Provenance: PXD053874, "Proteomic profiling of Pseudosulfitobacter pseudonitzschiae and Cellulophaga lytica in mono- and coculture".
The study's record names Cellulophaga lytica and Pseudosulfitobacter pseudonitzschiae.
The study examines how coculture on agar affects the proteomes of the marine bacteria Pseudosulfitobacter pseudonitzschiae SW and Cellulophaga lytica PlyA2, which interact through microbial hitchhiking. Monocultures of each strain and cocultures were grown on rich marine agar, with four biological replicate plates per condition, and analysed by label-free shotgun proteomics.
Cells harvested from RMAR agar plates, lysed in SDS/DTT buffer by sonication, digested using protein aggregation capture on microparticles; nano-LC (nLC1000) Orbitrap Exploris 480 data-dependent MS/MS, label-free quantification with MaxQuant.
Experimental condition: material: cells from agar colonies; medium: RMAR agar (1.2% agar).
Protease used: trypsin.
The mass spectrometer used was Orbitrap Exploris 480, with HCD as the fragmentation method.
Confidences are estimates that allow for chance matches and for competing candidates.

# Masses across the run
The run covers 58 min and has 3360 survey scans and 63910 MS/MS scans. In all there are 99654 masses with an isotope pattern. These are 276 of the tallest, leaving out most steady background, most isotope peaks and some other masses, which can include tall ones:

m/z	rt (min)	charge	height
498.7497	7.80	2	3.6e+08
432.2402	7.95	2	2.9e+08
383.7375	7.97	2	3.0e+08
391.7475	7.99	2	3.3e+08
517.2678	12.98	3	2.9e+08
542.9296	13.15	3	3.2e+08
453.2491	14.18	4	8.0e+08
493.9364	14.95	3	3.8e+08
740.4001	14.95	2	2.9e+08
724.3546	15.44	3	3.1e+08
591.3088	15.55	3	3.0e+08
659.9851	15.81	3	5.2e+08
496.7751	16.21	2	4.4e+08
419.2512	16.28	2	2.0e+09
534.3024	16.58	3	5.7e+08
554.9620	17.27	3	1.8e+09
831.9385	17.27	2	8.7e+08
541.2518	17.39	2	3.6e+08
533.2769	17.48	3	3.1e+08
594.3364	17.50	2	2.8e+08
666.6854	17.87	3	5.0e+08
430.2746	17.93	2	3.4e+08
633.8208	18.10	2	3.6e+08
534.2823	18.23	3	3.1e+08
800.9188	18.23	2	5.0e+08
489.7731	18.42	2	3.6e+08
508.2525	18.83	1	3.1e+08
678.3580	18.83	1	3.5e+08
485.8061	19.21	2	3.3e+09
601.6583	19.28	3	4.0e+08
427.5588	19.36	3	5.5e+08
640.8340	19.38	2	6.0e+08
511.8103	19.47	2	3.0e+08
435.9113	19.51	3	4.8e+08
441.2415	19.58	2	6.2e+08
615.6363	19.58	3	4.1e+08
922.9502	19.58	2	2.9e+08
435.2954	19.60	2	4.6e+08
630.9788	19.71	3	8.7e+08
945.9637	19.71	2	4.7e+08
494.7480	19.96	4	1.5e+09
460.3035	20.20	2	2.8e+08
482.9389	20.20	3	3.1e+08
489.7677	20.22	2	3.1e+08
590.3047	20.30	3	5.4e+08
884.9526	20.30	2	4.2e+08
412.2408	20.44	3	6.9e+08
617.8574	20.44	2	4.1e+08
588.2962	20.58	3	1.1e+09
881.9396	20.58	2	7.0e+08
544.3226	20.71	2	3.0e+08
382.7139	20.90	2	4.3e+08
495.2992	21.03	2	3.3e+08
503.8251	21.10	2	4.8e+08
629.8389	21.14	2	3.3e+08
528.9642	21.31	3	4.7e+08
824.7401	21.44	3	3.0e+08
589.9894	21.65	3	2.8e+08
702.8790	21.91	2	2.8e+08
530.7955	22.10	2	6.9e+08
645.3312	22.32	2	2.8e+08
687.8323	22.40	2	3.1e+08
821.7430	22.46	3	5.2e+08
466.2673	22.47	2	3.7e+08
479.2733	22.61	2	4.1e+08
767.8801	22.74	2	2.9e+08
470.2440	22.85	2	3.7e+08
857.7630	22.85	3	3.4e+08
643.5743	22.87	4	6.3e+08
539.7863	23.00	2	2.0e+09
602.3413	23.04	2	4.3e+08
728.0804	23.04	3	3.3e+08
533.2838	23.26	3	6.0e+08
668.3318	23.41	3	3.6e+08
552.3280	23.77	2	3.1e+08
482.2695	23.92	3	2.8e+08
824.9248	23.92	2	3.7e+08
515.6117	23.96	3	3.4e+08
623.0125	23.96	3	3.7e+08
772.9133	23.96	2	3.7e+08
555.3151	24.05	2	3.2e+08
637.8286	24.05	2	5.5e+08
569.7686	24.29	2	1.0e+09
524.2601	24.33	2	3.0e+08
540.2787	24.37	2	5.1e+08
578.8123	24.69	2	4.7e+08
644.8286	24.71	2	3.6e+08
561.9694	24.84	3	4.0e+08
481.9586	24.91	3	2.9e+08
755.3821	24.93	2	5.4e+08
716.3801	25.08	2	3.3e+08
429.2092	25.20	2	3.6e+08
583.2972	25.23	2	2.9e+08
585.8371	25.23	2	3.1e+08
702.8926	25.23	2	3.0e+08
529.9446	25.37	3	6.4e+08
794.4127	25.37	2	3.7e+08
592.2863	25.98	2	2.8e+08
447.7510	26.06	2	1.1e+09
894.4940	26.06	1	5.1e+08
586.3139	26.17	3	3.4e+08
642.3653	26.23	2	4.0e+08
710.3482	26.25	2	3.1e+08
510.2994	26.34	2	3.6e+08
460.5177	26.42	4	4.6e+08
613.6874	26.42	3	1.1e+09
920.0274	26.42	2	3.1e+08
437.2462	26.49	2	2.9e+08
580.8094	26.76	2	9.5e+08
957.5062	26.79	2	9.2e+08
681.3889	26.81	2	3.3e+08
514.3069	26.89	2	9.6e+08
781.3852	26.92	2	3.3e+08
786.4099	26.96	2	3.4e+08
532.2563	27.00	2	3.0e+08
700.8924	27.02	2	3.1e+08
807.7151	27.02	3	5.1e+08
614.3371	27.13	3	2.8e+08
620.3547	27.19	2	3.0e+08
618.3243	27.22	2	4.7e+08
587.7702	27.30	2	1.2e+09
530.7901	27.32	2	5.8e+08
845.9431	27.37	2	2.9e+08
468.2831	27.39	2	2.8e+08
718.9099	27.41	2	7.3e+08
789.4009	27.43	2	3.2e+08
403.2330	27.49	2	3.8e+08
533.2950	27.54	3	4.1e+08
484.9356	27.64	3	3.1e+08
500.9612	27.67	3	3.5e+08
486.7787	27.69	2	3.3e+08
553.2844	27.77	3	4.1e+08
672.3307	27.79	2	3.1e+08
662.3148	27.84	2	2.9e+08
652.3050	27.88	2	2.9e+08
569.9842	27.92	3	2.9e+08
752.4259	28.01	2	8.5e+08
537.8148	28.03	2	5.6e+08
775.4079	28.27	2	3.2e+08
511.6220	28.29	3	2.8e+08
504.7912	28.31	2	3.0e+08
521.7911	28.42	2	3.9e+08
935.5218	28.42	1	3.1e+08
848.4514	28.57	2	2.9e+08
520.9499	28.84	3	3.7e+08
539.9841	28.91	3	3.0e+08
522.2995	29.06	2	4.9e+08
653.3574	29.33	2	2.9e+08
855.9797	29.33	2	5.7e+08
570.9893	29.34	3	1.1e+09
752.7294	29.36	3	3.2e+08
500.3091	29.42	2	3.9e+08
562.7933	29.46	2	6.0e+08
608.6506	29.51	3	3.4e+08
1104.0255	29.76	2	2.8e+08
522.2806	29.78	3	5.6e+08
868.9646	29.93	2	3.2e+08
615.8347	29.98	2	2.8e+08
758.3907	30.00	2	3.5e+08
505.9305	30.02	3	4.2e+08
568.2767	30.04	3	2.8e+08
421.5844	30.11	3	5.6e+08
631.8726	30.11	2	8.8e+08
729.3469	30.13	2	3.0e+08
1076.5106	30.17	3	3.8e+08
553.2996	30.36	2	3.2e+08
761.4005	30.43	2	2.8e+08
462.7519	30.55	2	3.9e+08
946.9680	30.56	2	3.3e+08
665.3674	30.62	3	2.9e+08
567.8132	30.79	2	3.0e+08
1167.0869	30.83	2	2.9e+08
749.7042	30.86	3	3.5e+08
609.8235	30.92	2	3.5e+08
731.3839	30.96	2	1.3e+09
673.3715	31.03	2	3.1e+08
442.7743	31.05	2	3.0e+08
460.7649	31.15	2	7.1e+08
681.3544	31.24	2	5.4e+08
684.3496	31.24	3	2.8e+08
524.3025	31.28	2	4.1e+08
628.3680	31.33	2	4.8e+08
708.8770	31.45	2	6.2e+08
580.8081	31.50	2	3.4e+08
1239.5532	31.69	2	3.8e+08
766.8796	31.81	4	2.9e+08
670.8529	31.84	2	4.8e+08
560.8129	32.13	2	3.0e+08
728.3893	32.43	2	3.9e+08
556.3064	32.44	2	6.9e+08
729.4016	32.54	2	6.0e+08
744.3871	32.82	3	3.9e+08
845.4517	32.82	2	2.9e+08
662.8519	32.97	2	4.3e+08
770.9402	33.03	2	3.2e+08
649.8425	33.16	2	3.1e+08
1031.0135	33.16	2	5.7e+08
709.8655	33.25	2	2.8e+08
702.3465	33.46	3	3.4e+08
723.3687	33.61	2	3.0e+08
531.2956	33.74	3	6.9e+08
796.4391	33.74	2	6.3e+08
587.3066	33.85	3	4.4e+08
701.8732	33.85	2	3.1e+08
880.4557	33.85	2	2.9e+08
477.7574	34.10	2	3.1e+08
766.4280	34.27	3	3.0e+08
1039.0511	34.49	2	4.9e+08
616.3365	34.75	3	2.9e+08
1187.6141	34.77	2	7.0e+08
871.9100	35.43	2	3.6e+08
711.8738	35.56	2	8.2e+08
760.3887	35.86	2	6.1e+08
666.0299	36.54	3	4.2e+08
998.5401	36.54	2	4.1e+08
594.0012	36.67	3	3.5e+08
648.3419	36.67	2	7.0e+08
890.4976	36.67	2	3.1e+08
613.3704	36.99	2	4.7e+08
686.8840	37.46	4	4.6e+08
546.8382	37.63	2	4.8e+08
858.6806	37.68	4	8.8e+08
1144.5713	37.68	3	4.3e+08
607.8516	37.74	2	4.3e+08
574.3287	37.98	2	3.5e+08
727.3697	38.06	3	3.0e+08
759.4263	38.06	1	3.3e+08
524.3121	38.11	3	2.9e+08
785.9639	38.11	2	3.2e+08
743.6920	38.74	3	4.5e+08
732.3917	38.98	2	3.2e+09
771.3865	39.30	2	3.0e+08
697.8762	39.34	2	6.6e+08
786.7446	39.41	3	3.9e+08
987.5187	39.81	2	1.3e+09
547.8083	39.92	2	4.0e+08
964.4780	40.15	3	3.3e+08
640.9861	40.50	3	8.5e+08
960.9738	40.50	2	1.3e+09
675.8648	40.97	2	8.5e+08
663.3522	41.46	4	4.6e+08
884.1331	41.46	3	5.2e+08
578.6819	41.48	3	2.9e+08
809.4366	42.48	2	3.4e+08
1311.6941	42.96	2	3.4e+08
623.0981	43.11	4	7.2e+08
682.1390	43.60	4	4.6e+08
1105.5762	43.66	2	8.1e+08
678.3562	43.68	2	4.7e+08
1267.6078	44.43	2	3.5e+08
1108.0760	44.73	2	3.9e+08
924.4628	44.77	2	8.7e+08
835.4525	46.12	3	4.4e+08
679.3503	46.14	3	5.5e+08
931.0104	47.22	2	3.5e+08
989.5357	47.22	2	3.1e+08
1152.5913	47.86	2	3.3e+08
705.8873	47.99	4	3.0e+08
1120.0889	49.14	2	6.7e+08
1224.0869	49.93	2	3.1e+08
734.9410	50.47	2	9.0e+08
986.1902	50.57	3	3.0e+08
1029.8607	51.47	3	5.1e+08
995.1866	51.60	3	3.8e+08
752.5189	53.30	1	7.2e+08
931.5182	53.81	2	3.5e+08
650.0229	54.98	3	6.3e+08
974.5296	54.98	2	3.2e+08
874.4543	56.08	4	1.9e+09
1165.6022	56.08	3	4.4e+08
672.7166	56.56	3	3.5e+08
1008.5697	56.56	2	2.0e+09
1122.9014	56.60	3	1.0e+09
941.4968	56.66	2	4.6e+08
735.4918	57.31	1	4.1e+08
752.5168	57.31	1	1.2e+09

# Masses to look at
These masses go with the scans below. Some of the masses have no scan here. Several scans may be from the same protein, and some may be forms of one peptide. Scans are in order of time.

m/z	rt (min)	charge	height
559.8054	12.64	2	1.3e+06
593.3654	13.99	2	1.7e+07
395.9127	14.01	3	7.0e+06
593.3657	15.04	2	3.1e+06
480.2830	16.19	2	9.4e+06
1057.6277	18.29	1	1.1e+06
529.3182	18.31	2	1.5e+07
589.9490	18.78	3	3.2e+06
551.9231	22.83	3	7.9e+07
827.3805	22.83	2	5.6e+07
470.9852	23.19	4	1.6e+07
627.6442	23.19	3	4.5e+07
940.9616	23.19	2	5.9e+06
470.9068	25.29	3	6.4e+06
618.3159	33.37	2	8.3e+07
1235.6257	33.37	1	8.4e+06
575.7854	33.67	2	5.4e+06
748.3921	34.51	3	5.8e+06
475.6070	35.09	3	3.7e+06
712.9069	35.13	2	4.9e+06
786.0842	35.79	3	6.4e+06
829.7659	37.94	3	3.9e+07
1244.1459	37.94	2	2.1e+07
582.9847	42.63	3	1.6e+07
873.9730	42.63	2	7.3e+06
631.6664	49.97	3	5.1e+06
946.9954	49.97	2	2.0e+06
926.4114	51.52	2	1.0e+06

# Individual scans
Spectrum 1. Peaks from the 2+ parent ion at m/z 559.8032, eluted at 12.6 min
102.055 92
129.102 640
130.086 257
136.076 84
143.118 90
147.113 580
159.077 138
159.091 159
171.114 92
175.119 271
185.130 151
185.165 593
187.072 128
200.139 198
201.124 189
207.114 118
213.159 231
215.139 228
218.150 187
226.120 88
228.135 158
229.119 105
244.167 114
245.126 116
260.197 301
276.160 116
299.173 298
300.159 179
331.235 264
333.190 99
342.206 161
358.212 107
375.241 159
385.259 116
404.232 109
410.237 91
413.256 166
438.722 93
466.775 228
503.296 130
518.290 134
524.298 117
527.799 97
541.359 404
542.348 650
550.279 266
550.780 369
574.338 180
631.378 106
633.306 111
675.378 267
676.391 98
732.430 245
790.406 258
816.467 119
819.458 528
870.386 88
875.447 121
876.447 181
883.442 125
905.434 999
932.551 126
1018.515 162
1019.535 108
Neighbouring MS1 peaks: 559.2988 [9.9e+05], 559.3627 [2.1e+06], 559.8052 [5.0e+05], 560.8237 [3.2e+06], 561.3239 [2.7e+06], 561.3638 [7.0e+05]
Assignment: ADLSTLNKEK [90%]
From: Sortilin N-terminal domain-containing protein (Celly_2529, F0RIK2)
Fragment matches: 102.055: imm E | 129.102: y1-18 | 130.086: y1-17 | 147.113: y1 | 159.077: a2 | 187.072: b2 | 276.160: y2 | 300.159: b3 | 358.212: y6-17^2+ | 410.237: y7^2+ | 466.775: y8^2+ | 518.290: y4 | 524.298: y9^2+ | 631.378: y5 | 732.430: y6 | 819.458: y7 | 932.551: y8
Likely interfering peptide: VLDDTAVQTR [z=2] - 175.119: y1 | 213.159: b2 | 503.296: y4 | 574.338: y5 | 675.378: y6 | 790.406: y7 | 905.434: y8 | 1018.515: y9

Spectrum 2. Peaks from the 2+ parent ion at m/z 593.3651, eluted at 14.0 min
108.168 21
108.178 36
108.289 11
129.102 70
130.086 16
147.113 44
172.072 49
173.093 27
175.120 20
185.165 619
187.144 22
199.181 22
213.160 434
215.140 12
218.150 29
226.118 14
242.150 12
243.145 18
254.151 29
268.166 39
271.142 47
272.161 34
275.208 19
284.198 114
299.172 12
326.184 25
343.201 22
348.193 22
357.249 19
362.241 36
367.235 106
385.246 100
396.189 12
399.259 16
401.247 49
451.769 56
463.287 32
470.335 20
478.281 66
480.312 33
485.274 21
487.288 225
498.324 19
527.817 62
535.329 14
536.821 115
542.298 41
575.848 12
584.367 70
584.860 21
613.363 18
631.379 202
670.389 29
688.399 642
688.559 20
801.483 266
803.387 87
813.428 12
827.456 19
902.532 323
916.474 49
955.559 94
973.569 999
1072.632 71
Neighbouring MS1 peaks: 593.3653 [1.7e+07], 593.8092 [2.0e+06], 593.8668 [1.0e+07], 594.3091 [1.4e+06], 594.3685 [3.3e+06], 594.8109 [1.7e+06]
Assignment: IVATLGPATSKK [99%]
From: Pyruvate kinase (Celly_1256, F0RGQ5)
Fragment matches: 129.102: y1-18 | 130.086: y1-17 | 147.113: y1 | 173.093: int AT | 185.165: a2 | 187.144: int TL-28 | 213.160: b2 | 215.140: int TL | 226.118: int GPA | 254.151: int VAT-18 | 268.166: int LGP | 272.161: int VAT | 275.208: y2 | 284.198: b3 | 357.249: a4 | 362.241: y3 | 367.235: b4-18 | 385.246: b4 | 401.247: y8^2+ | 451.769: y9^2+ | 463.287: y4 | 470.335: a5 | 478.281: y10-18^2+ | 480.312: b5-18 | 485.274: int PATSK | 487.288: y10^2+ | 498.324: b5 | 527.817: y11-18^2+ | 536.821: y11^2+ | 613.363: y6-18 | 631.379: y6 | 670.389: y7-18 | 688.399: y7 | 801.483: y8 | 902.532: y9 | 955.559: y10-18 | 973.569: y10 | 1072.632: y11

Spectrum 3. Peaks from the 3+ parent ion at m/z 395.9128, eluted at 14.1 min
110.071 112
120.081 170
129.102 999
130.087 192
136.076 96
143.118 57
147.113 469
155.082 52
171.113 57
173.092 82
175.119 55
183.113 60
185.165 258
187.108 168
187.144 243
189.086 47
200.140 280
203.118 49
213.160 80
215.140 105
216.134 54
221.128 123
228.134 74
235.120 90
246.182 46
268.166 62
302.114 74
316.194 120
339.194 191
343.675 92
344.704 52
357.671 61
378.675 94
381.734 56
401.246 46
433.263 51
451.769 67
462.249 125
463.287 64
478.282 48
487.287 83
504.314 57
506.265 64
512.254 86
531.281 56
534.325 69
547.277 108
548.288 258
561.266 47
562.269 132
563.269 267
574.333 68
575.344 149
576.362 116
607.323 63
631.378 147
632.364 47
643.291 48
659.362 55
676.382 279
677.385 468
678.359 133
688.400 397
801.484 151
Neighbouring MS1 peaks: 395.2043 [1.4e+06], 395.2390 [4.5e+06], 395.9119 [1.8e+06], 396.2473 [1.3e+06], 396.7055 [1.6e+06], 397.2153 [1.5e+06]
The same neutral mass as scan 2, in a different charge state and at about the same time. The peaks in common include that scan's y1, y4, y6, y7, y8, y8^2+, y9^2+ and y10^2+.
Assignment: IVATLGPATSKK [99%]
From: Pyruvate kinase (Celly_1256, F0RGQ5)
Fragment matches: 129.102: y1-18 | 130.087: y1-17 | 147.113: y1 | 185.165: a2 | 213.160: b2 | 268.166: int LGP | 316.194: y6^2+ | 344.704: y7^2+ | 401.246: y8^2+ | 451.769: y9^2+ | 463.287: y4 | 478.282: y10-18^2+ | 487.287: y10^2+ | 534.325: y5 | 631.378: y6 | 688.400: y7 | 801.484: y8

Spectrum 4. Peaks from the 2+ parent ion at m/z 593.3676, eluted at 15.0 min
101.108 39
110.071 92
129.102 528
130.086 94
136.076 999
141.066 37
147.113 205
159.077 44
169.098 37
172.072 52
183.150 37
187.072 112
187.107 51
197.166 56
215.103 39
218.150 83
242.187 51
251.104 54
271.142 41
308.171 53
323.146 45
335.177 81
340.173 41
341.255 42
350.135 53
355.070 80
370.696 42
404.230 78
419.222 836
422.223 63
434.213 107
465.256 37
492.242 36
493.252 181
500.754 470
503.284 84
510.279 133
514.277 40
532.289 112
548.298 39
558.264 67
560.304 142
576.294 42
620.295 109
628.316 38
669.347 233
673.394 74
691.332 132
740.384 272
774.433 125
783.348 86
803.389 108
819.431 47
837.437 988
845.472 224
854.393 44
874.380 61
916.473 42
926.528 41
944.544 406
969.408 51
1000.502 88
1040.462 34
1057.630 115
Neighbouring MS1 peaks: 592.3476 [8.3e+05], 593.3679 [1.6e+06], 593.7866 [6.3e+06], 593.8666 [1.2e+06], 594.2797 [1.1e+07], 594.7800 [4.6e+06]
Assignment: KIVATLGPATSK [99%]
From: Pyruvate kinase (Celly_1256, F0RGQ5)
Fragment matches: 101.108: a1 | 129.102: y1-18 | 130.086: y1-17 | 147.113: y1 | 242.187: b2 | 341.255: b3 | 503.284: y5 | 560.304: y6 | 673.394: y7 | 774.433: y8 | 845.472: y9 | 926.528: y10-18 | 944.544: y10 | 1057.630: y11

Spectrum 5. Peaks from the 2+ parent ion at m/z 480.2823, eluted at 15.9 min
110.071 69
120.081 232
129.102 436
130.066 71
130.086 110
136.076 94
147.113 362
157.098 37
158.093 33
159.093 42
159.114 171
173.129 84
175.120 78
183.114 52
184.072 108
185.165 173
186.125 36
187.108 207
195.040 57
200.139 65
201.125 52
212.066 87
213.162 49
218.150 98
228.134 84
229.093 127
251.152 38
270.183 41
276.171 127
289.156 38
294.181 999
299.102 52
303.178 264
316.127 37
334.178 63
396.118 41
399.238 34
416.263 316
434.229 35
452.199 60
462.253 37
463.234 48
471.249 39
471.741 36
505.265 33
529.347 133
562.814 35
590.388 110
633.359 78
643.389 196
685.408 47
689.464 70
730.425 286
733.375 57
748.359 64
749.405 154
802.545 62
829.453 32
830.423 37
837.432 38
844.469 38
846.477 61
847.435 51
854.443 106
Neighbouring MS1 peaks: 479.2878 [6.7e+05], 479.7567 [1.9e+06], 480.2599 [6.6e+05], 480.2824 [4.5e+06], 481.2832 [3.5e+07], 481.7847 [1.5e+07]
Assignment: LNVSNTAIK [55%]
From: Sortilin N-terminal domain-containing protein (Celly_2529, F0RIK2), if the peptide is right
Fragment matches: 129.102: y1-18 | 130.086: y1-17 | 147.113: y1 | 200.139: a2 | 228.134: b2 | 633.359: y6 | 829.453: y8-17 | 846.477: y8
Likely interfering peptide: NNSNILGAR [z=2] - 175.120: y1 | 229.093: b2 | 303.178: y3 | 316.127: b3 | 416.263: y4 | 529.347: y5 | 643.389: y6 | 730.425: y7 | 844.469: y8

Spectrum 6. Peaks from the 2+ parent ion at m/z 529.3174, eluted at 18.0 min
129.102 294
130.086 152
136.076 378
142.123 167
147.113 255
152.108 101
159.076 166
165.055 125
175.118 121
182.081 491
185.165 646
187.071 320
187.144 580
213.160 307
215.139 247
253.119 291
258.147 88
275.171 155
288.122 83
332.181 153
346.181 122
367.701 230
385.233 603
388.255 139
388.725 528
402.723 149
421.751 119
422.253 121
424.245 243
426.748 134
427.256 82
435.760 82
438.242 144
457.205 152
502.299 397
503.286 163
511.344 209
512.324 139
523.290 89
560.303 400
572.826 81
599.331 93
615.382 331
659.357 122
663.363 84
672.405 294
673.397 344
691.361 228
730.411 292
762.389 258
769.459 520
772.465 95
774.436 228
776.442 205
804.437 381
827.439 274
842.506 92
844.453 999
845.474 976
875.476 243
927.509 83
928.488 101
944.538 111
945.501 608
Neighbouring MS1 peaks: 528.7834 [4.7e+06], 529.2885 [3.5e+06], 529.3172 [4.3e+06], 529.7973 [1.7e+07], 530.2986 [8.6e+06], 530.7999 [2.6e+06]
Compared with scan 2, the neutral mass is about 128.10 Da lighter. Recurring here: that scan's b2 and y1. Moved by the same mass: that scan's y6 to 503.286 (y5 here), y7 to 560.303 (y6 here), y9 to 774.436 (y8 here), y10 to 845.474 (y9 here), y11 to 944.538 (y10 here).
Assignment: IVATLGPATSK [99%]
From: Pyruvate kinase (Celly_1256, F0RGQ5)
Fragment matches: 129.102: y1-18 | 130.086: y1-17 | 147.113: y1 | 185.165: a2 | 213.160: b2 | 503.286: y5 | 560.303: y6 | 774.436: y8 | 845.474: y9 | 927.509: y10-17 | 944.538: y10
Likely interfering peptide: LTNDLNIQK [z=2] - 215.139: b2 | 275.171: y2 | 388.255: y3 | 502.299: y4 | 615.382: y5 | 730.411: y6 | 844.453: y7 | 945.501: y8

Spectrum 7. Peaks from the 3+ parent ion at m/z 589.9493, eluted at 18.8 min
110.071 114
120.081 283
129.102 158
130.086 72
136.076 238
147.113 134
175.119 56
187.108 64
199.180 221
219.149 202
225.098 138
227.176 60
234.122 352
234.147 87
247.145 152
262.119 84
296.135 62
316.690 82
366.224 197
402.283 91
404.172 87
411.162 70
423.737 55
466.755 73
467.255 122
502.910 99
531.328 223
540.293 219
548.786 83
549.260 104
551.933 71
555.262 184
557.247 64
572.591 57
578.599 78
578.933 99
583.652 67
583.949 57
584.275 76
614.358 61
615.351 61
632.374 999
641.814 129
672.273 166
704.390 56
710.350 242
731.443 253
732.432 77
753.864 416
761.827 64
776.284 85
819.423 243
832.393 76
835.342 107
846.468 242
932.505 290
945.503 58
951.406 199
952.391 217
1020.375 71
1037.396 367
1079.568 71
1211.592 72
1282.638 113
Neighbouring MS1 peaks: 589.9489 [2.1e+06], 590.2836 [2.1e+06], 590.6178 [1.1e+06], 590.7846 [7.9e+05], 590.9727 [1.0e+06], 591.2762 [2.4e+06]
Assignment: NFSHADYSDVTERVK [99%]
From: Pyruvate kinase (Celly_1256, F0RGQ5)
Fragment matches: 110.071: imm H | 120.081: imm F | 129.102: y1-18 | 130.086: y1-17 | 136.076: imm Y | 147.113: y1 | 225.098: int SH | 234.122: a2 | 262.119: b2 | 296.135: int SHA | 316.690: y5^2+ | 366.224: y6^2+ | 402.283: y3 | 411.162: int SHAD | 423.737: y7^2+ | 467.255: y8^2+ | 502.910: y13^3+ | 531.328: y4 | 548.786: y9^2+ | 551.933: y14^3+ | 557.247: b5 | 583.949: precursor-18^3+ | 584.275: precursor-17^3+ | 614.358: y5-18 | 615.351: y5-17 | 632.374: y5 | 641.814: y11^2+ | 672.273: b6 | 710.350: y12^2+ | 731.443: y6 | 753.864: y13^2+ | 761.827: b13^2+ | 835.342: b7 | 846.468: y7 | 1020.375: b9-17 | 1037.396: b9 | 1211.592: y10 | 1282.638: y11

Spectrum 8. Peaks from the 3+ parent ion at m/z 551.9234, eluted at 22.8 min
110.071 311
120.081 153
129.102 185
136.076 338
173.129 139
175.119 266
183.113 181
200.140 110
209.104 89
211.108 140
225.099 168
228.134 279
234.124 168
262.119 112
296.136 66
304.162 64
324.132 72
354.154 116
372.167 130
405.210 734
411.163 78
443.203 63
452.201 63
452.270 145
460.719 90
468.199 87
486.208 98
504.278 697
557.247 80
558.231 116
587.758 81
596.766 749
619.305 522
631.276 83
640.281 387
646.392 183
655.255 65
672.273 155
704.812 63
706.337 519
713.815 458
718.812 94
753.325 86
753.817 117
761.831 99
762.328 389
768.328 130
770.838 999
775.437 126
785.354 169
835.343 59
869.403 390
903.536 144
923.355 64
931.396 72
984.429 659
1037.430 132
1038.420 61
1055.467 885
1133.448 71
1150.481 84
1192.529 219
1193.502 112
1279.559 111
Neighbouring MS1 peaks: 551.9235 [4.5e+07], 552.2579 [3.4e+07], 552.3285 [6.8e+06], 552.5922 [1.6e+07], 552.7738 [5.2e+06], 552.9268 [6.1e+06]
Assignment: INFSHADYSDVTER [99%]
From: Pyruvate kinase (Celly_1256, F0RGQ5)
Fragment matches: 110.071: imm H | 120.081: imm F | 136.076: imm Y | 175.119: y1 | 200.140: a2 | 209.104: int HA | 211.108: b2-17 | 225.099: int SH | 228.134: b2 | 234.124: int NF-28 | 262.119: int NF | 296.136: int SHA | 304.162: y2 | 324.132: int HAD | 354.154: int FSH-18 | 372.167: int FSH | 405.210: y3 | 411.163: int SHAD | 443.203: int FSHA | 486.208: int NFSH | 504.278: y4 | 587.758: y10-18^2+ | 596.766: y10^2+ | 619.305: y5 | 631.276: y11-18^2+ | 640.281: y11^2+ | 704.812: y12-18^2+ | 706.337: y6 | 713.815: y12^2+ | 761.831: y13-18^2+ | 762.328: y13-17^2+ | 768.328: b7-17 | 770.838: y13^2+ | 785.354: b7 | 869.403: y7 | 931.396: b8-17 | 984.429: y8 | 1055.467: y9 | 1133.448: b10-17 | 1150.481: b10 | 1192.529: y10 | 1279.559: y11

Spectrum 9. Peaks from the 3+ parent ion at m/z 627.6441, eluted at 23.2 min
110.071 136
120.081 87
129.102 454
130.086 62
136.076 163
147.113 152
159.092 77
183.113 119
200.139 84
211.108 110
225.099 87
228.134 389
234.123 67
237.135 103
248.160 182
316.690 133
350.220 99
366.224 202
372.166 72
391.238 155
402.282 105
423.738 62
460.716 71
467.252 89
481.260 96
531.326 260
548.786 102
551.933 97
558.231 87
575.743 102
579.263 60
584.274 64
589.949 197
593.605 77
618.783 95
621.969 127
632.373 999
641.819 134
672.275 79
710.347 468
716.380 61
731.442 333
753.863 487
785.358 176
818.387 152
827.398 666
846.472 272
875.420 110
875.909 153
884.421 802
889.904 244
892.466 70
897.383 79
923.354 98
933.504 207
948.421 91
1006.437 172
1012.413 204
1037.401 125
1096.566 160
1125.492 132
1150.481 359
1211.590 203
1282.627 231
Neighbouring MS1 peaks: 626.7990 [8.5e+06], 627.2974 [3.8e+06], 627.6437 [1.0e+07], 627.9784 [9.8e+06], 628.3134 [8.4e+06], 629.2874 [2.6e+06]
Compared with scan 7, the neutral mass is about 113.08 Da heavier. Recurring here: scan 7's y8^2+, y9^2+, y10, y11, y11^2+, y12^2+, y13^2+ and y14^3+. Moved by the same mass: that scan's b6 to 785.358 (b7 here), b7 to 948.421 (b8 here), b9 to 1150.481 (b10 here).
Assignment: INFSHADYSDVTERVK [99%]
From: Pyruvate kinase (Celly_1256, F0RGQ5)
Fragment matches: 110.071: imm H | 120.081: imm F | 129.102: y1-18 | 130.086: y1-17 | 136.076: imm Y | 147.113: y1 | 200.139: a2 | 211.108: b2-17 | 225.099: int SH | 228.134: b2 | 316.690: y5^2+ | 366.224: y6^2+ | 372.166: int FSH | 402.282: y3 | 423.738: y7^2+ | 467.252: y8^2+ | 531.326: y4 | 548.786: y9^2+ | 551.933: y14^3+ | 575.743: b10^2+ | 589.949: y15^3+ | 621.969: precursor-17^3+ | 632.373: y5 | 641.819: y11^2+ | 710.347: y12^2+ | 731.442: y6 | 753.863: y13^2+ | 785.358: b7 | 827.398: y14^2+ | 846.472: y7 | 875.420: y15-18^2+ | 875.909: y15-17^2+ | 884.421: y15^2+ | 933.504: y8 | 948.421: b8 | 1096.566: y9 | 1150.481: b10 | 1211.590: y10 | 1282.627: y11

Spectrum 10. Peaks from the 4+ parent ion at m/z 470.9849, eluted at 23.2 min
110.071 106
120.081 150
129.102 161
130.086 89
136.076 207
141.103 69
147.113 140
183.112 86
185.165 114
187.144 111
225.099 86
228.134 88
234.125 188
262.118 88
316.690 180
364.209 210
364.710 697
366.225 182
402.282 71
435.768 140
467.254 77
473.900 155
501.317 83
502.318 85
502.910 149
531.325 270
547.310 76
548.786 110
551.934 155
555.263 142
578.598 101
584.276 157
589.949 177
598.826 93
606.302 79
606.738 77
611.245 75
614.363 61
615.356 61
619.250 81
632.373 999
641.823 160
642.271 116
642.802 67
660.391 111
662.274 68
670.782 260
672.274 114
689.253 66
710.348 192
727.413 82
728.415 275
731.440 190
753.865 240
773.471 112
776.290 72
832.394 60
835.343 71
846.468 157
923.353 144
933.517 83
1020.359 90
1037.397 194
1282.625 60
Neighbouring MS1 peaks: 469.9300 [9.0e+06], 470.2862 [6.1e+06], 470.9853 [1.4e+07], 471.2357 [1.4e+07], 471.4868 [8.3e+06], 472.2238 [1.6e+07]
Same neutral mass as scan 9, at another charge and at about the same time. The peaks in common include that scan's y8^2+, y9^2+, y11, y11^2+, y12^2+, y13^2+, y14^3+ and y15^3+.
Assignment: INFSHADYSDVTERVK [99%]
From: Pyruvate kinase (Celly_1256, F0RGQ5)
Fragment matches: 110.071: imm H | 120.081: imm F | 129.102: y1-18 | 130.086: y1-17 | 136.076: imm Y | 147.113: y1 | 225.099: int SH | 228.134: b2 | 234.125: int NF-28 | 262.118: int NF | 316.690: y5^2+ | 366.225: y6^2+ | 402.282: y3 | 467.254: y8^2+ | 473.900: y12^3+ | 502.910: y13^3+ | 531.325: y4 | 548.786: y9^2+ | 551.934: y14^3+ | 589.949: y15^3+ | 606.302: y10^2+ | 614.363: y5-18 | 632.373: y5 | 641.823: y11^2+ | 710.348: y12^2+ | 731.440: y6 | 753.865: y13^2+ | 846.468: y7 | 1282.625: y11

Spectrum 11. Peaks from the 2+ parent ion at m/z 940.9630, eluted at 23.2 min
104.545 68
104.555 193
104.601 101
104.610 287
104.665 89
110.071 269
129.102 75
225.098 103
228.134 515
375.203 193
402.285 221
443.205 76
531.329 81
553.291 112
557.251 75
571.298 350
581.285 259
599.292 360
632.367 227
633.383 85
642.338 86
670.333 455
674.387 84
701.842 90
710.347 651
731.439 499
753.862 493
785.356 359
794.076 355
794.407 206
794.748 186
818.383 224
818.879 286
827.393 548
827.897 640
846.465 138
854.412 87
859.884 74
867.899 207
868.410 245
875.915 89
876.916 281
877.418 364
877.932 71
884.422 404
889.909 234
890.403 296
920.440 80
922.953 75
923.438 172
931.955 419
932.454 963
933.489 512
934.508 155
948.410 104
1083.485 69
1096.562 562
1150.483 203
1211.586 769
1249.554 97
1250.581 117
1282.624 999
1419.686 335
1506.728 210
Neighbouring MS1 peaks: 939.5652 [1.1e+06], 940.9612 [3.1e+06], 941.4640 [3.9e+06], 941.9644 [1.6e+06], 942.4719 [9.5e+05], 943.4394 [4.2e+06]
The same neutral mass as scan 10, at another charge and at about the same time. The peaks in common include scan 10's y3, y4, y5, y6, y7, y11, y12^2+ and y13^2+.
Assignment: INFSHADYSDVTERVK [99%]
From: Pyruvate kinase (Celly_1256, F0RGQ5)
Fragment matches: 110.071: imm H | 129.102: y1-18 | 225.098: int SH | 228.134: b2 | 375.203: b3 | 402.285: y3 | 443.205: int FSHA | 531.329: y4 | 571.298: a5 | 581.285: b5-18 | 599.292: b5 | 632.367: y5 | 642.338: a6 | 670.333: b6 | 701.842: y12-17^2+ | 710.347: y12^2+ | 731.439: y6 | 753.862: y13^2+ | 785.356: b7 | 818.383: b14^2+ | 818.879: y14-17^2+ | 827.393: y14^2+ | 827.897: y14^2+ M+1 | 846.465: y7 | 867.899: b15^2+ | 875.915: y15-17^2+ | 884.422: y15^2+ | 931.955: precursor-18^2+ | 932.454: precursor-17^2+ | 933.489: y8 | 948.410: b8 | 1096.562: y9 | 1150.483: b10 | 1211.586: y10 | 1249.554: b11 | 1282.624: y11 | 1419.686: y12 | 1506.728: y13

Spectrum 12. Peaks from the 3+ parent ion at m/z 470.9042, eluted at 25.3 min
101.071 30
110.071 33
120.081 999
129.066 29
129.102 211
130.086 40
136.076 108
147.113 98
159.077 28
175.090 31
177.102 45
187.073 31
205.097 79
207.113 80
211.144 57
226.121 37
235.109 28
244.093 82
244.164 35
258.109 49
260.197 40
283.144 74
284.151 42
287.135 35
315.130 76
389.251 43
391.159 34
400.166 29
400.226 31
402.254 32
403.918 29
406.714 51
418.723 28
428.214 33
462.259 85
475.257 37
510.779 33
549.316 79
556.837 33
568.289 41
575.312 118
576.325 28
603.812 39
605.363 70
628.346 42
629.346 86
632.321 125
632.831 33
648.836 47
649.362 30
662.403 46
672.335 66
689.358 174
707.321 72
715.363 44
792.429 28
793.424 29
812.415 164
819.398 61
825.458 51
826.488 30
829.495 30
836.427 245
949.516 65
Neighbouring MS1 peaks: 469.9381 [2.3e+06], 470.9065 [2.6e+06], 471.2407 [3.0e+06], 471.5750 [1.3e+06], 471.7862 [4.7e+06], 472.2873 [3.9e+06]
Assignment: FGADALFNGENKK [90%]
From: Sortilin N-terminal domain-containing protein (Celly_2529, F0RIK2)
Fragment matches: 101.071: int GA-28 | 120.081: imm F | 129.066: int GA | 129.102: y1-18 | 130.086: y1-17 | 147.113: y1 | 159.077: int AD-28 | 177.102: a2 | 187.073: int AD | 205.097: b2 | 244.093: int EN | 258.109: int ADA | 315.130: int GADA | 389.251: y3 | 391.159: b4 | 418.723: y7^2+ | 475.257: y8^2+ | 510.779: y9^2+ | 568.289: y10^2+ | 575.312: y5 | 603.812: y11^2+ | 632.321: y12^2+ | 672.335: y6-17 | 689.358: y6 | 819.398: y7-17 | 836.427: y7 | 949.516: y8

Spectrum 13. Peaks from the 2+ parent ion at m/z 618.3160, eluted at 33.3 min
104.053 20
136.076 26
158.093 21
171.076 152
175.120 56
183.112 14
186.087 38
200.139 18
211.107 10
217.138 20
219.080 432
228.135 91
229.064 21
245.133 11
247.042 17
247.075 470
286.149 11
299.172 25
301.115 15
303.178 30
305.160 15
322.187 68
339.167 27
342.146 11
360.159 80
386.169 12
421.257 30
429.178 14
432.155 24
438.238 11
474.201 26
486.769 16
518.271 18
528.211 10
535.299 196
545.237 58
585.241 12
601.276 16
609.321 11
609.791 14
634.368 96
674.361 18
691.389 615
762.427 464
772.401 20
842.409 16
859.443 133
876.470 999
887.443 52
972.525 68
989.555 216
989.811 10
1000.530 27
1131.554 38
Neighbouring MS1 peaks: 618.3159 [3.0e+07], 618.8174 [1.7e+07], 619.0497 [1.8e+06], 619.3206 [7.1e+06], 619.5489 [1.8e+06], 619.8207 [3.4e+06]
Assignment: DMINAGVNVFR [99%]
From: Pyruvate kinase (Celly_1256, F0RGQ5)
Fragment matches: 104.053: imm M | 158.093: y1-17 | 175.120: y1 | 186.087: int NA | 200.139: int IN-28 | 217.138: int MI-28 | 219.080: a2 | 228.135: int IN | 229.064: b2-18 | 245.133: int MI | 247.075: b2 | 299.172: int INA | 305.160: y2-17 | 322.187: y2 | 342.146: b3-18 | 360.159: b3 | 421.257: y3 | 474.201: b4 | 486.769: y9-17^2+ | 518.271: y4-17 | 528.211: b5-17 | 535.299: y4 | 545.237: b5 | 585.241: b6-17 | 634.368: y5 | 674.361: y6-17 | 691.389: y6 | 762.427: y7 | 859.443: y8-17 | 876.470: y8 | 972.525: y9-17 | 989.555: y9

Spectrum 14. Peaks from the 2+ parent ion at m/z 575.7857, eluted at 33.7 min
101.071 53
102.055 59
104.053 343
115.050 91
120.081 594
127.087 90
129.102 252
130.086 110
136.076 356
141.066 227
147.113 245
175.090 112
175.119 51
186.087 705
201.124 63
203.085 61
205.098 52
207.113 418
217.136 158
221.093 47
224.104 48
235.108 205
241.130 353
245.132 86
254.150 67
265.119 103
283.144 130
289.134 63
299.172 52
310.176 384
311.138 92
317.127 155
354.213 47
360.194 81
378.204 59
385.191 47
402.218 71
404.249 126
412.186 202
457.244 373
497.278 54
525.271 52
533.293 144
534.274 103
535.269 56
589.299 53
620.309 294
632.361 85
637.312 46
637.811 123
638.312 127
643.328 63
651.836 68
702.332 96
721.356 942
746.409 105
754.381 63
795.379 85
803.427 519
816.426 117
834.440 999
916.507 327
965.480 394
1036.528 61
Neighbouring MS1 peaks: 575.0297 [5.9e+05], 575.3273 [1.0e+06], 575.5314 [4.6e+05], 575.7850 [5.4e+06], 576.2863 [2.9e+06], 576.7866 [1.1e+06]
Assignment: GGAMLTYFYK [99%]
From: Sortilin N-terminal domain-containing protein (Celly_2529, F0RIK2)
Fragment matches: 104.053: imm M | 115.050: b2 | 120.081: imm F | 129.102: y1-18 | 130.086: y1-17 | 136.076: imm Y | 147.113: y1 | 175.090: int AM-28 | 186.087: b3 | 203.085: int AM | 217.136: int ML-28 | 245.132: int ML | 265.119: int TY | 283.144: int YF-28 | 289.134: a4 | 310.176: y2 | 311.138: int YF | 317.127: b4 | 360.194: int LTY-18 | 378.204: int LTY | 412.186: int TYF | 457.244: y3 | 525.271: int LTYF | 620.309: y4 | 721.356: y5 | 816.426: y6-18 | 834.440: y6 | 965.480: y7

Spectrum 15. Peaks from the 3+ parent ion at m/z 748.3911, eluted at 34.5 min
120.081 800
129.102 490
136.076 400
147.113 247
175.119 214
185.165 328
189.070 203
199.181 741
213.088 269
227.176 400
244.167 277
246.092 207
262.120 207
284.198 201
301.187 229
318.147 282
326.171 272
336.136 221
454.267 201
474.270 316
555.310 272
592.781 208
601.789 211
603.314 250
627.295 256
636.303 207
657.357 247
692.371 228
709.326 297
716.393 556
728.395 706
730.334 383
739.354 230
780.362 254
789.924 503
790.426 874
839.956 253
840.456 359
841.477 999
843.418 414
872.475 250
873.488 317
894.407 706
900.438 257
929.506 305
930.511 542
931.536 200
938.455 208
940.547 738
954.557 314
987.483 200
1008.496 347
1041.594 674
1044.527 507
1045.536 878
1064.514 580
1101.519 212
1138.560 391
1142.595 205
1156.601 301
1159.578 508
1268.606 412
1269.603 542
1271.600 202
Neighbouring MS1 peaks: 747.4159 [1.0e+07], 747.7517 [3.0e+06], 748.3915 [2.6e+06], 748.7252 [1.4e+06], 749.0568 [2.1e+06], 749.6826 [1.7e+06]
Assignment: RELSDELGSNTSILADLQGPK [99%]
From: Pyruvate kinase (Celly_1256, F0RGQ5)
Fragment matches: 129.102: y1-18 | 147.113: y1 | 244.167: y2 | 301.187: y3 | 592.781: b11-18^2+ | 601.789: b11^2+ | 636.303: b12-18^2+ | 657.357: y6 | 728.395: y7 | 730.334: b6 | 841.477: y8 | 843.418: b7 | 900.438: b8 | 954.557: y9 | 987.483: b9 | 1041.594: y10 | 1101.519: b10 | 1271.600: b12-18

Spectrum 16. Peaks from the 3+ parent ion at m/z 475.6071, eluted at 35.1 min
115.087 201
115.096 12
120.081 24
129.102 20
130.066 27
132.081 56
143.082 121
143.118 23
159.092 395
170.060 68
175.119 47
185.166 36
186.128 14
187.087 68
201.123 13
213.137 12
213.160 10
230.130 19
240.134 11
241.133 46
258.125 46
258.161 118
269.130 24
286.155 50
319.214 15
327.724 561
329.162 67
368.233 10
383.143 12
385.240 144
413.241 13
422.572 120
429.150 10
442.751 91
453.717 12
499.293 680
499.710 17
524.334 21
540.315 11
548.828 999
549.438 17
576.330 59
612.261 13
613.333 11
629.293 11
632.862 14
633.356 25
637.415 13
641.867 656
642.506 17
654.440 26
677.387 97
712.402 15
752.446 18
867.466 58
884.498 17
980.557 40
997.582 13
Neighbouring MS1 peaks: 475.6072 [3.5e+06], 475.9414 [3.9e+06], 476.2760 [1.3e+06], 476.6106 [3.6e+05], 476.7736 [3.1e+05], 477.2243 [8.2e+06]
Assignment: AAWVLDDIRPLR [99%]
From: Sortilin N-terminal domain-containing protein (Celly_2529, F0RIK2)
Fragment matches: 115.087: a2 | 143.082: b2 | 159.092: imm W | 175.119: y1 | 185.166: int VL-28 | 213.160: int VL | 230.130: int AW-28 | 258.125: int AW | 258.161: int WV-28 | 286.155: int WV | 319.214: y5-17^2+ | 327.724: y5^2+ | 329.162: b3 | 368.233: y3-17 | 385.240: y6^2+ | 442.751: y7^2+ | 499.293: y8^2+ | 524.334: y4-17 | 540.315: y9-17^2+ | 548.828: y9^2+ | 632.862: y10-18^2+ | 633.356: y10-17^2+ | 637.415: y5-17 | 641.867: y10^2+ | 654.440: y5 | 677.387: y11^2+ | 752.446: y6-17 | 867.466: y7-17 | 884.498: y7 | 980.557: y8-17 | 997.582: y8

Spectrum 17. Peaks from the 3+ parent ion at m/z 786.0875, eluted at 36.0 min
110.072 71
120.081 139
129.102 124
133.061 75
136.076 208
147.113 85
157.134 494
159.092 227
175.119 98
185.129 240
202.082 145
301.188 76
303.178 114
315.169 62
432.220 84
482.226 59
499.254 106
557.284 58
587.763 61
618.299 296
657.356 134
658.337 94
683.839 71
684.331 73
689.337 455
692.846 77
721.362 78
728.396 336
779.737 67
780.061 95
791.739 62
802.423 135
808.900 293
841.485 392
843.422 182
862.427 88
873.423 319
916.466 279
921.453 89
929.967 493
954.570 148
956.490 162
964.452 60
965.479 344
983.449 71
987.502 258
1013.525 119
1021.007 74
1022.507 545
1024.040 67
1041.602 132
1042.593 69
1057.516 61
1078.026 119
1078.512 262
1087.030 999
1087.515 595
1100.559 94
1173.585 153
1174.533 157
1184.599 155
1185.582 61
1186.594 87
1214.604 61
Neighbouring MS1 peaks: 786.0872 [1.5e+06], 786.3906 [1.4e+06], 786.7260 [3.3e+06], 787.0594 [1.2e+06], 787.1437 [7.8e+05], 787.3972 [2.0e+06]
Relative to scan 15, the neutral mass is about 113.09 Da heavier. Shared peaks include that scan's y1, y3, y6, y7, y8, y9 and y10. Moved by the same mass: scan 15's b6 to 843.422 (b7 here), b7 to 956.490 (b8 here), b8 to 1013.525 (b9 here), b9 to 1100.559 (b10 here), b10 to 1214.604 (b11 here).
Assignment: IRELSDELGSNTSILADLQGPK [99%]
From: Pyruvate kinase (Celly_1256, F0RGQ5)
Fragment matches: 129.102: y1-18 | 147.113: y1 | 301.188: y3 | 657.356: y6 | 658.337: b12^2+ | 692.846: b13-18^2+ | 728.396: y7 | 841.485: y8 | 843.422: b7 | 954.570: y9 | 956.490: b8 | 1013.525: b9 | 1041.602: y10 | 1100.559: b10 | 1214.604: b11

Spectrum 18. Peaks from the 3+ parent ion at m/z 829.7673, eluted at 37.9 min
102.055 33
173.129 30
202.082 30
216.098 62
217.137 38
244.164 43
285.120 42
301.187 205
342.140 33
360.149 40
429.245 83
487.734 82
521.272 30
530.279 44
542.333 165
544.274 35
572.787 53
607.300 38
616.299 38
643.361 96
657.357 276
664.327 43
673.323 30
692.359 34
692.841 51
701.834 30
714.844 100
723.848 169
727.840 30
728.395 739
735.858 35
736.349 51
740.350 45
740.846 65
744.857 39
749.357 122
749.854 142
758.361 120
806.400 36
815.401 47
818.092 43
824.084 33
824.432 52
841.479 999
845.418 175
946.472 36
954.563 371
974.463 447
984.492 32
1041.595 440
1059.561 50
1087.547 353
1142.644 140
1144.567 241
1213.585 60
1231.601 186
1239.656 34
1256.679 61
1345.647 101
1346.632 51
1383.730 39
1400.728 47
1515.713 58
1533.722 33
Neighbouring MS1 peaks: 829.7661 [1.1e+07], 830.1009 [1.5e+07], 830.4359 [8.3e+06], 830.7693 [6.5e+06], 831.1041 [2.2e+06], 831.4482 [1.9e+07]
Relative to scan 17, this peptide measures about 131.04 Da heavier. Shared peaks include that scan's y3, y6, y7, y8, y9 and y10. Moved by the same mass: scan 17's b7 to 974.463 (b8 here), b8 to 1087.547 (b9 here), b9 to 1144.567 (b10 here), b10 to 1231.601 (b11 here), b11 to 1345.647 (b12 here).
Assignment: MIRELSDELGSNTSILADLQGPK [99%]
From: Pyruvate kinase (Celly_1256, F0RGQ5)
Fragment matches: 102.055: imm E | 202.082: int SN | 216.098: int NT | 217.137: a2 | 244.164: y2 | 301.187: y3 | 360.149: int GSNT | 429.245: y4 | 487.734: b8^2+ | 530.279: b4 | 542.333: y5 | 544.274: b9^2+ | 572.787: b10^2+ | 607.300: b11-18^2+ | 616.299: b11^2+ | 643.361: b5 | 657.357: y6 | 673.323: b12^2+ | 692.359: y14-17^2+ | 714.844: b13-18^2+ | 723.848: b13^2+ | 728.395: y7 | 758.361: b14-18^2+ | 815.401: b15-17^2+ | 824.084: precursor-17^3+ | 841.479: y8 | 845.418: b7 | 946.472: a8 | 954.563: y9 | 974.463: b8 | 1041.595: y10 | 1087.547: b9 | 1142.644: y11 | 1144.567: b10 | 1213.585: b11-18 | 1231.601: b11 | 1239.656: y12-17 | 1256.679: y12 | 1345.647: b12 | 1400.728: y14 | 1515.713: b14-18 | 1533.722: b14

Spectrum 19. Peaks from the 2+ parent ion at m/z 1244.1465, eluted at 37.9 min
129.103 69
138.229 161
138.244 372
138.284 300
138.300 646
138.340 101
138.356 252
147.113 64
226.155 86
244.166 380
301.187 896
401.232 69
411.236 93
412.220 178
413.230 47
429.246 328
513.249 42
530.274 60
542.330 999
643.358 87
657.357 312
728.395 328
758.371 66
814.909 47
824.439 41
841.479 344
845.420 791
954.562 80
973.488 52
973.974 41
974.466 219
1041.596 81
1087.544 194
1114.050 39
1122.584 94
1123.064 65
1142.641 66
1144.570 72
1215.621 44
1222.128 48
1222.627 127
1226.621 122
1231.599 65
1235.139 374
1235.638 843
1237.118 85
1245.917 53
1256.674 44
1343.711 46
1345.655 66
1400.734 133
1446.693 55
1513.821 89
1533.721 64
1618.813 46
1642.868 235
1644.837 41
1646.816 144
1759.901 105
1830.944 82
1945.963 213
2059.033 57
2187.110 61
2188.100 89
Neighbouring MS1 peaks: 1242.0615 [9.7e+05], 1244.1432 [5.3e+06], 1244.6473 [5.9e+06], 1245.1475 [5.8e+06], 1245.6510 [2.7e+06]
Same neutral mass as scan 18, in a different charge state and at about the same time. Recurring here: scan 18's y6, y7, y8, y9, y10, y11, y12 and y14.
Assignment: MIRELSDELGSNTSILADLQGPK [99%]
From: Pyruvate kinase (Celly_1256, F0RGQ5)
Fragment matches: 129.103: y1-18 | 147.113: y1 | 226.155: y2-18 | 244.166: y2 | 301.187: y3 | 401.232: b3 | 411.236: y4-18 | 412.220: y4-17 | 429.246: y4 | 513.249: b4-17 | 530.274: b4 | 542.330: y5 | 643.358: b5 | 657.357: y6 | 728.395: y7 | 814.909: b15-18^2+ | 841.479: y8 | 845.420: b7 | 954.562: y9 | 973.488: b18^2+ | 974.466: b8 | 1041.596: y10 | 1087.544: b9 | 1114.050: b21-17^2+ | 1142.641: y11 | 1144.570: b10 | 1231.599: b11 | 1235.139: precursor-18^2+ | 1235.638: precursor-17^2+ | 1256.674: y12 | 1343.711: y13 | 1345.655: b12 | 1400.734: y14 | 1446.693: b13 | 1513.821: y15 | 1533.721: b14 | 1618.813: a15 | 1642.868: y16 | 1646.816: b15 | 1759.901: b16 | 1830.944: b17 | 1945.963: b18 | 2059.033: b19 | 2187.110: b20 | 2188.100: b20 M+1

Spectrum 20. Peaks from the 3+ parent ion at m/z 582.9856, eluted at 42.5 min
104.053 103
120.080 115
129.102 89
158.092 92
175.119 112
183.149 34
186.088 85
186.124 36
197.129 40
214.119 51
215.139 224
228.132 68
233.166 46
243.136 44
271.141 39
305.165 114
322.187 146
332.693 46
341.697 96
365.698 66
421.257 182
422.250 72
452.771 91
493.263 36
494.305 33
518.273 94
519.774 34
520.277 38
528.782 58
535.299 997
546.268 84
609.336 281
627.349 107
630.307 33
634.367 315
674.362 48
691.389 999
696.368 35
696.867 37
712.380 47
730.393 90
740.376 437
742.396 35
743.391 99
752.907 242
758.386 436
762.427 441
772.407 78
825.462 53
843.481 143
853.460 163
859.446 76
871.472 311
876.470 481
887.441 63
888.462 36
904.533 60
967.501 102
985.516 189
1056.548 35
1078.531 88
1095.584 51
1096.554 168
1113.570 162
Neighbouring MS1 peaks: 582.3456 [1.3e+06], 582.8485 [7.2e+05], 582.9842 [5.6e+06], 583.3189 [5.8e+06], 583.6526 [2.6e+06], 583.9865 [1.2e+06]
Against scan 13, the neutral mass is about 511.32 Da heavier. Recurring here: that scan's y1, y2, y3, y4, y5, y6, y7 and y8. Shifted by that mass: that scan's b2 to 758.386 (b6 here), b3 to 871.472 (b7 here), b4 to 985.516 (b8 here), b5 to 1056.548 (b9 here).
Assignment: EILRDMINAGVNVFR [99%]
From: Pyruvate kinase (Celly_1256, F0RGQ5)
Fragment matches: 104.053: imm M | 120.080: imm F | 158.092: y1-17 | 175.119: y1 | 186.088: int NA | 186.124: int VN-28 | 214.119: int VN | 215.139: a2 | 228.132: int IN | 243.136: b2 | 271.141: int GVN | 305.165: y2-17 | 322.187: y2 | 421.257: y3 | 493.263: b8^2+ | 494.305: b4-18 | 518.273: y4-17 | 519.774: b9-18^2+ | 520.277: b9-18^2+ M+1 | 528.782: b9^2+ | 535.299: y4 | 609.336: b5-18 | 627.349: b5 | 634.367: y5 | 674.362: y6-17 | 691.389: y6 | 696.368: y12^2+ | 696.867: y12^2+ M+1 | 730.393: a6 | 740.376: b6-18 | 752.907: y13^2+ | 758.386: b6 | 762.427: y7 | 843.481: a7 | 853.460: b7-18 | 859.446: y8-17 | 871.472: b7 | 876.470: y8 | 967.501: b8-18 | 985.516: b8 | 1056.548: b9 | 1096.554: b10-17 | 1113.570: b10

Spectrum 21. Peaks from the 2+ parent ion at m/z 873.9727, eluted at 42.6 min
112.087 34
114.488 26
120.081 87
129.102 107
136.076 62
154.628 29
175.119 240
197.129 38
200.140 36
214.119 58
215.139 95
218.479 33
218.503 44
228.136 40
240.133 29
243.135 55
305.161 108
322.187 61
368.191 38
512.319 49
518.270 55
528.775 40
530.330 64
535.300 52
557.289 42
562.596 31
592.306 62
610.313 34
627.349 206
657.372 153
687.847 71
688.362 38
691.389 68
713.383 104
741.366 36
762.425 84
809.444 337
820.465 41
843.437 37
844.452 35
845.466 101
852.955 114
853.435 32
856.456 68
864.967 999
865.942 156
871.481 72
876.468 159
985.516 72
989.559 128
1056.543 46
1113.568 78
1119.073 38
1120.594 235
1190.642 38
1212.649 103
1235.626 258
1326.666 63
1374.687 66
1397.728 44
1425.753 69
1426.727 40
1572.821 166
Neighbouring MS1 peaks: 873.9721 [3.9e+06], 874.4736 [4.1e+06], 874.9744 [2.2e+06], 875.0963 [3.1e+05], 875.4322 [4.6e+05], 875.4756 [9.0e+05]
Same neutral mass as scan 20, in a different charge state and at about the same time. The peaks in common include that scan's b9^2+, b10, y1, y2, y4, y6, y7 and y8.
Assignment: EILRDMINAGVNVFR [99%]
From: Pyruvate kinase (Celly_1256, F0RGQ5)
Fragment matches: 112.087: imm R-17 | 120.081: imm F | 175.119: y1 | 200.140: int IN-28 | 214.119: int VN | 215.139: a2 | 228.136: int IN | 243.135: b2 | 305.161: y2-17 | 322.187: y2 | 512.319: b4 | 518.270: y4-17 | 528.775: b9^2+ | 535.300: y4 | 557.289: b10^2+ | 610.313: b5-17 | 627.349: b5 | 687.847: y12-17^2+ | 691.389: y6 | 713.383: b13^2+ | 741.366: b6-17 | 762.425: y7 | 809.444: y14^2+ | 864.967: precursor-18^2+ | 871.481: b7 | 876.468: y8 | 985.516: b8 | 989.559: y9 | 1056.543: b9 | 1113.568: b10 | 1120.594: y10 | 1212.649: b11 | 1235.626: y11 | 1326.666: b12 | 1374.687: y12-17 | 1425.753: b13 | 1572.821: b14

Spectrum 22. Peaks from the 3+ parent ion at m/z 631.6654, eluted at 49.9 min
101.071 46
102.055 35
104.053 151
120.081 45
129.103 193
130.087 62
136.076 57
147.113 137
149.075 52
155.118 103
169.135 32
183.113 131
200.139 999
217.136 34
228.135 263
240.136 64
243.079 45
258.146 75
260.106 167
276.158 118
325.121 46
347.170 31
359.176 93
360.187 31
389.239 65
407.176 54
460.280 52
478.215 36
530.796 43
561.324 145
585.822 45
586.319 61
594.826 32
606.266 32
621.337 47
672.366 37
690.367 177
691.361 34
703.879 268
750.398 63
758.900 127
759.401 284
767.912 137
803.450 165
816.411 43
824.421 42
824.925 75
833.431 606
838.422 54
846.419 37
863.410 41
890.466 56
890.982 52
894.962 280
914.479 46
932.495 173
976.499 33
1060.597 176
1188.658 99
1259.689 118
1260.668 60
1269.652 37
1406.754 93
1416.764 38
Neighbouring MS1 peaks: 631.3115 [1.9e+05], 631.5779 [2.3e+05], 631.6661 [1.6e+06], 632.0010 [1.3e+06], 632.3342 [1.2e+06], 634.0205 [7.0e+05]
Assignment: NLMQFAQKELETALEK [99%]
From: Sortilin N-terminal domain-containing protein (Celly_2529, F0RIK2)
Fragment matches: 101.071: imm Q | 102.055: imm E | 104.053: imm M | 120.081: imm F | 129.103: y1-18 | 130.087: y1-17 | 147.113: y1 | 200.139: a2 | 228.135: b2 | 258.146: y2-18 | 260.106: int MQ | 276.158: y2 | 347.170: int QFA | 359.176: b3 | 389.239: y3 | 407.176: int MQF | 460.280: y4 | 478.215: int MQFA | 530.796: y9^2+ | 561.324: y5 | 585.822: y10-18^2+ | 586.319: y10-17^2+ | 594.826: y10^2+ | 621.337: y11-18^2+ | 672.366: y6-18 | 690.367: y6 | 703.879: y12^2+ | 758.900: y13-18^2+ | 759.401: y13-17^2+ | 767.912: y13^2+ | 803.450: y7 | 824.421: y14-18^2+ | 824.925: y14-17^2+ | 833.431: y14^2+ | 914.479: y8-18 | 932.495: y8 | 1060.597: y9 | 1188.658: y10 | 1259.689: y11 | 1406.754: y12

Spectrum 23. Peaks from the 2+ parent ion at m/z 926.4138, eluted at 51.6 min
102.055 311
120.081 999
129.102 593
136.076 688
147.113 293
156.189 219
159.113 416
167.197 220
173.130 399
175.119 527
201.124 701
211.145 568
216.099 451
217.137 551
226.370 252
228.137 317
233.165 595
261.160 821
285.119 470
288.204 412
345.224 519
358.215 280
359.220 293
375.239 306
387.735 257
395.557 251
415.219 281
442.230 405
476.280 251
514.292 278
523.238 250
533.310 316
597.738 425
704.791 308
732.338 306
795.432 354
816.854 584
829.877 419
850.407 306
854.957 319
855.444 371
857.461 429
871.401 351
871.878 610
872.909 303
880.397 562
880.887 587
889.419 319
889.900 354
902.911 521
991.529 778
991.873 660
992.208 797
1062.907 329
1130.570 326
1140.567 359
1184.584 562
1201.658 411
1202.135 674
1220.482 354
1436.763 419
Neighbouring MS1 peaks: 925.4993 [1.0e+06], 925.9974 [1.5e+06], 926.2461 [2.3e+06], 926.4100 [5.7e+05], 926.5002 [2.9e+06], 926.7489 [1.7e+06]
Assignment: none found

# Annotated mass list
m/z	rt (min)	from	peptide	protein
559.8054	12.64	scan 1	ADLSTLNKEK	Sortilin N-terminal domain-containing protein (F0RIK2)
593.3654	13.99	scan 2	IVATLGPATSKK	Pyruvate kinase (F0RGQ5)
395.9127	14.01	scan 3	IVATLGPATSKK	Pyruvate kinase (F0RGQ5)
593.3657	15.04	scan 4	KIVATLGPATSK	Pyruvate kinase (F0RGQ5)
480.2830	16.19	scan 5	LNVSNTAIK (uncertain)	Sortilin N-terminal domain-containing protein (F0RIK2), if the peptide is right
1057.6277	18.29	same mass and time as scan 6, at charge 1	IVATLGPATSK	Pyruvate kinase (F0RGQ5)
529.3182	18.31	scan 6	IVATLGPATSK	Pyruvate kinase (F0RGQ5)
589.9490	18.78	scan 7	NFSHADYSDVTERVK	Pyruvate kinase (F0RGQ5)
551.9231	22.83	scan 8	INFSHADYSDVTER	Pyruvate kinase (F0RGQ5)
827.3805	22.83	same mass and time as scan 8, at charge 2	INFSHADYSDVTER	Pyruvate kinase (F0RGQ5)
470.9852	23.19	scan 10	INFSHADYSDVTERVK	Pyruvate kinase (F0RGQ5)
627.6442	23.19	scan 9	INFSHADYSDVTERVK	Pyruvate kinase (F0RGQ5)
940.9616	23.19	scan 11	INFSHADYSDVTERVK	Pyruvate kinase (F0RGQ5)
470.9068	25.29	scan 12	FGADALFNGENKK	Sortilin N-terminal domain-containing protein (F0RIK2)
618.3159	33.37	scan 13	DMINAGVNVFR	Pyruvate kinase (F0RGQ5)
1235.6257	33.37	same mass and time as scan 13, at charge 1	DMINAGVNVFR	Pyruvate kinase (F0RGQ5)
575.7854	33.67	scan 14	GGAMLTYFYK	Sortilin N-terminal domain-containing protein (F0RIK2)
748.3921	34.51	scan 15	RELSDELGSNTSILADLQGPK	Pyruvate kinase (F0RGQ5)
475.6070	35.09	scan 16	AAWVLDDIRPLR	Sortilin N-terminal domain-containing protein (F0RIK2)
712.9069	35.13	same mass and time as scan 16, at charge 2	AAWVLDDIRPLR	Sortilin N-terminal domain-containing protein (F0RIK2)
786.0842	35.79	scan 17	IRELSDELGSNTSILADLQGPK	Pyruvate kinase (F0RGQ5)
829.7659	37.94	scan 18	MIRELSDELGSNTSILADLQGPK	Pyruvate kinase (F0RGQ5)
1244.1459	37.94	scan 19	MIRELSDELGSNTSILADLQGPK	Pyruvate kinase (F0RGQ5)
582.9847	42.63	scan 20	EILRDMINAGVNVFR	Pyruvate kinase (F0RGQ5)
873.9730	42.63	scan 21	EILRDMINAGVNVFR	Pyruvate kinase (F0RGQ5)
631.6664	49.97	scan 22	NLMQFAQKELETALEK	Sortilin N-terminal domain-containing protein (F0RIK2)
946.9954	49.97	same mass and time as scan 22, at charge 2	NLMQFAQKELETALEK	Sortilin N-terminal domain-containing protein (F0RIK2)
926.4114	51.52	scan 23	not assigned	-

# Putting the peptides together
- Scans 1, 12, 14, 16 and 22: 5 peptides of Sortilin N-terminal domain-containing protein (Celly_2529, F0RIK2). These scans cover residues 721-732, 766-788, 947-956 and 1020-1035 of its 1068 residues. Scan 5 may belong here too.
- Scans 2, 3, 4, 6, 7, 8, 9, 10, 11, 13, 15, 17, 18, 19, 20 and 21: 11 peptides of Pyruvate kinase (Celly_1256, F0RGQ5). These scans cover residues 8-74 of its 482 residues.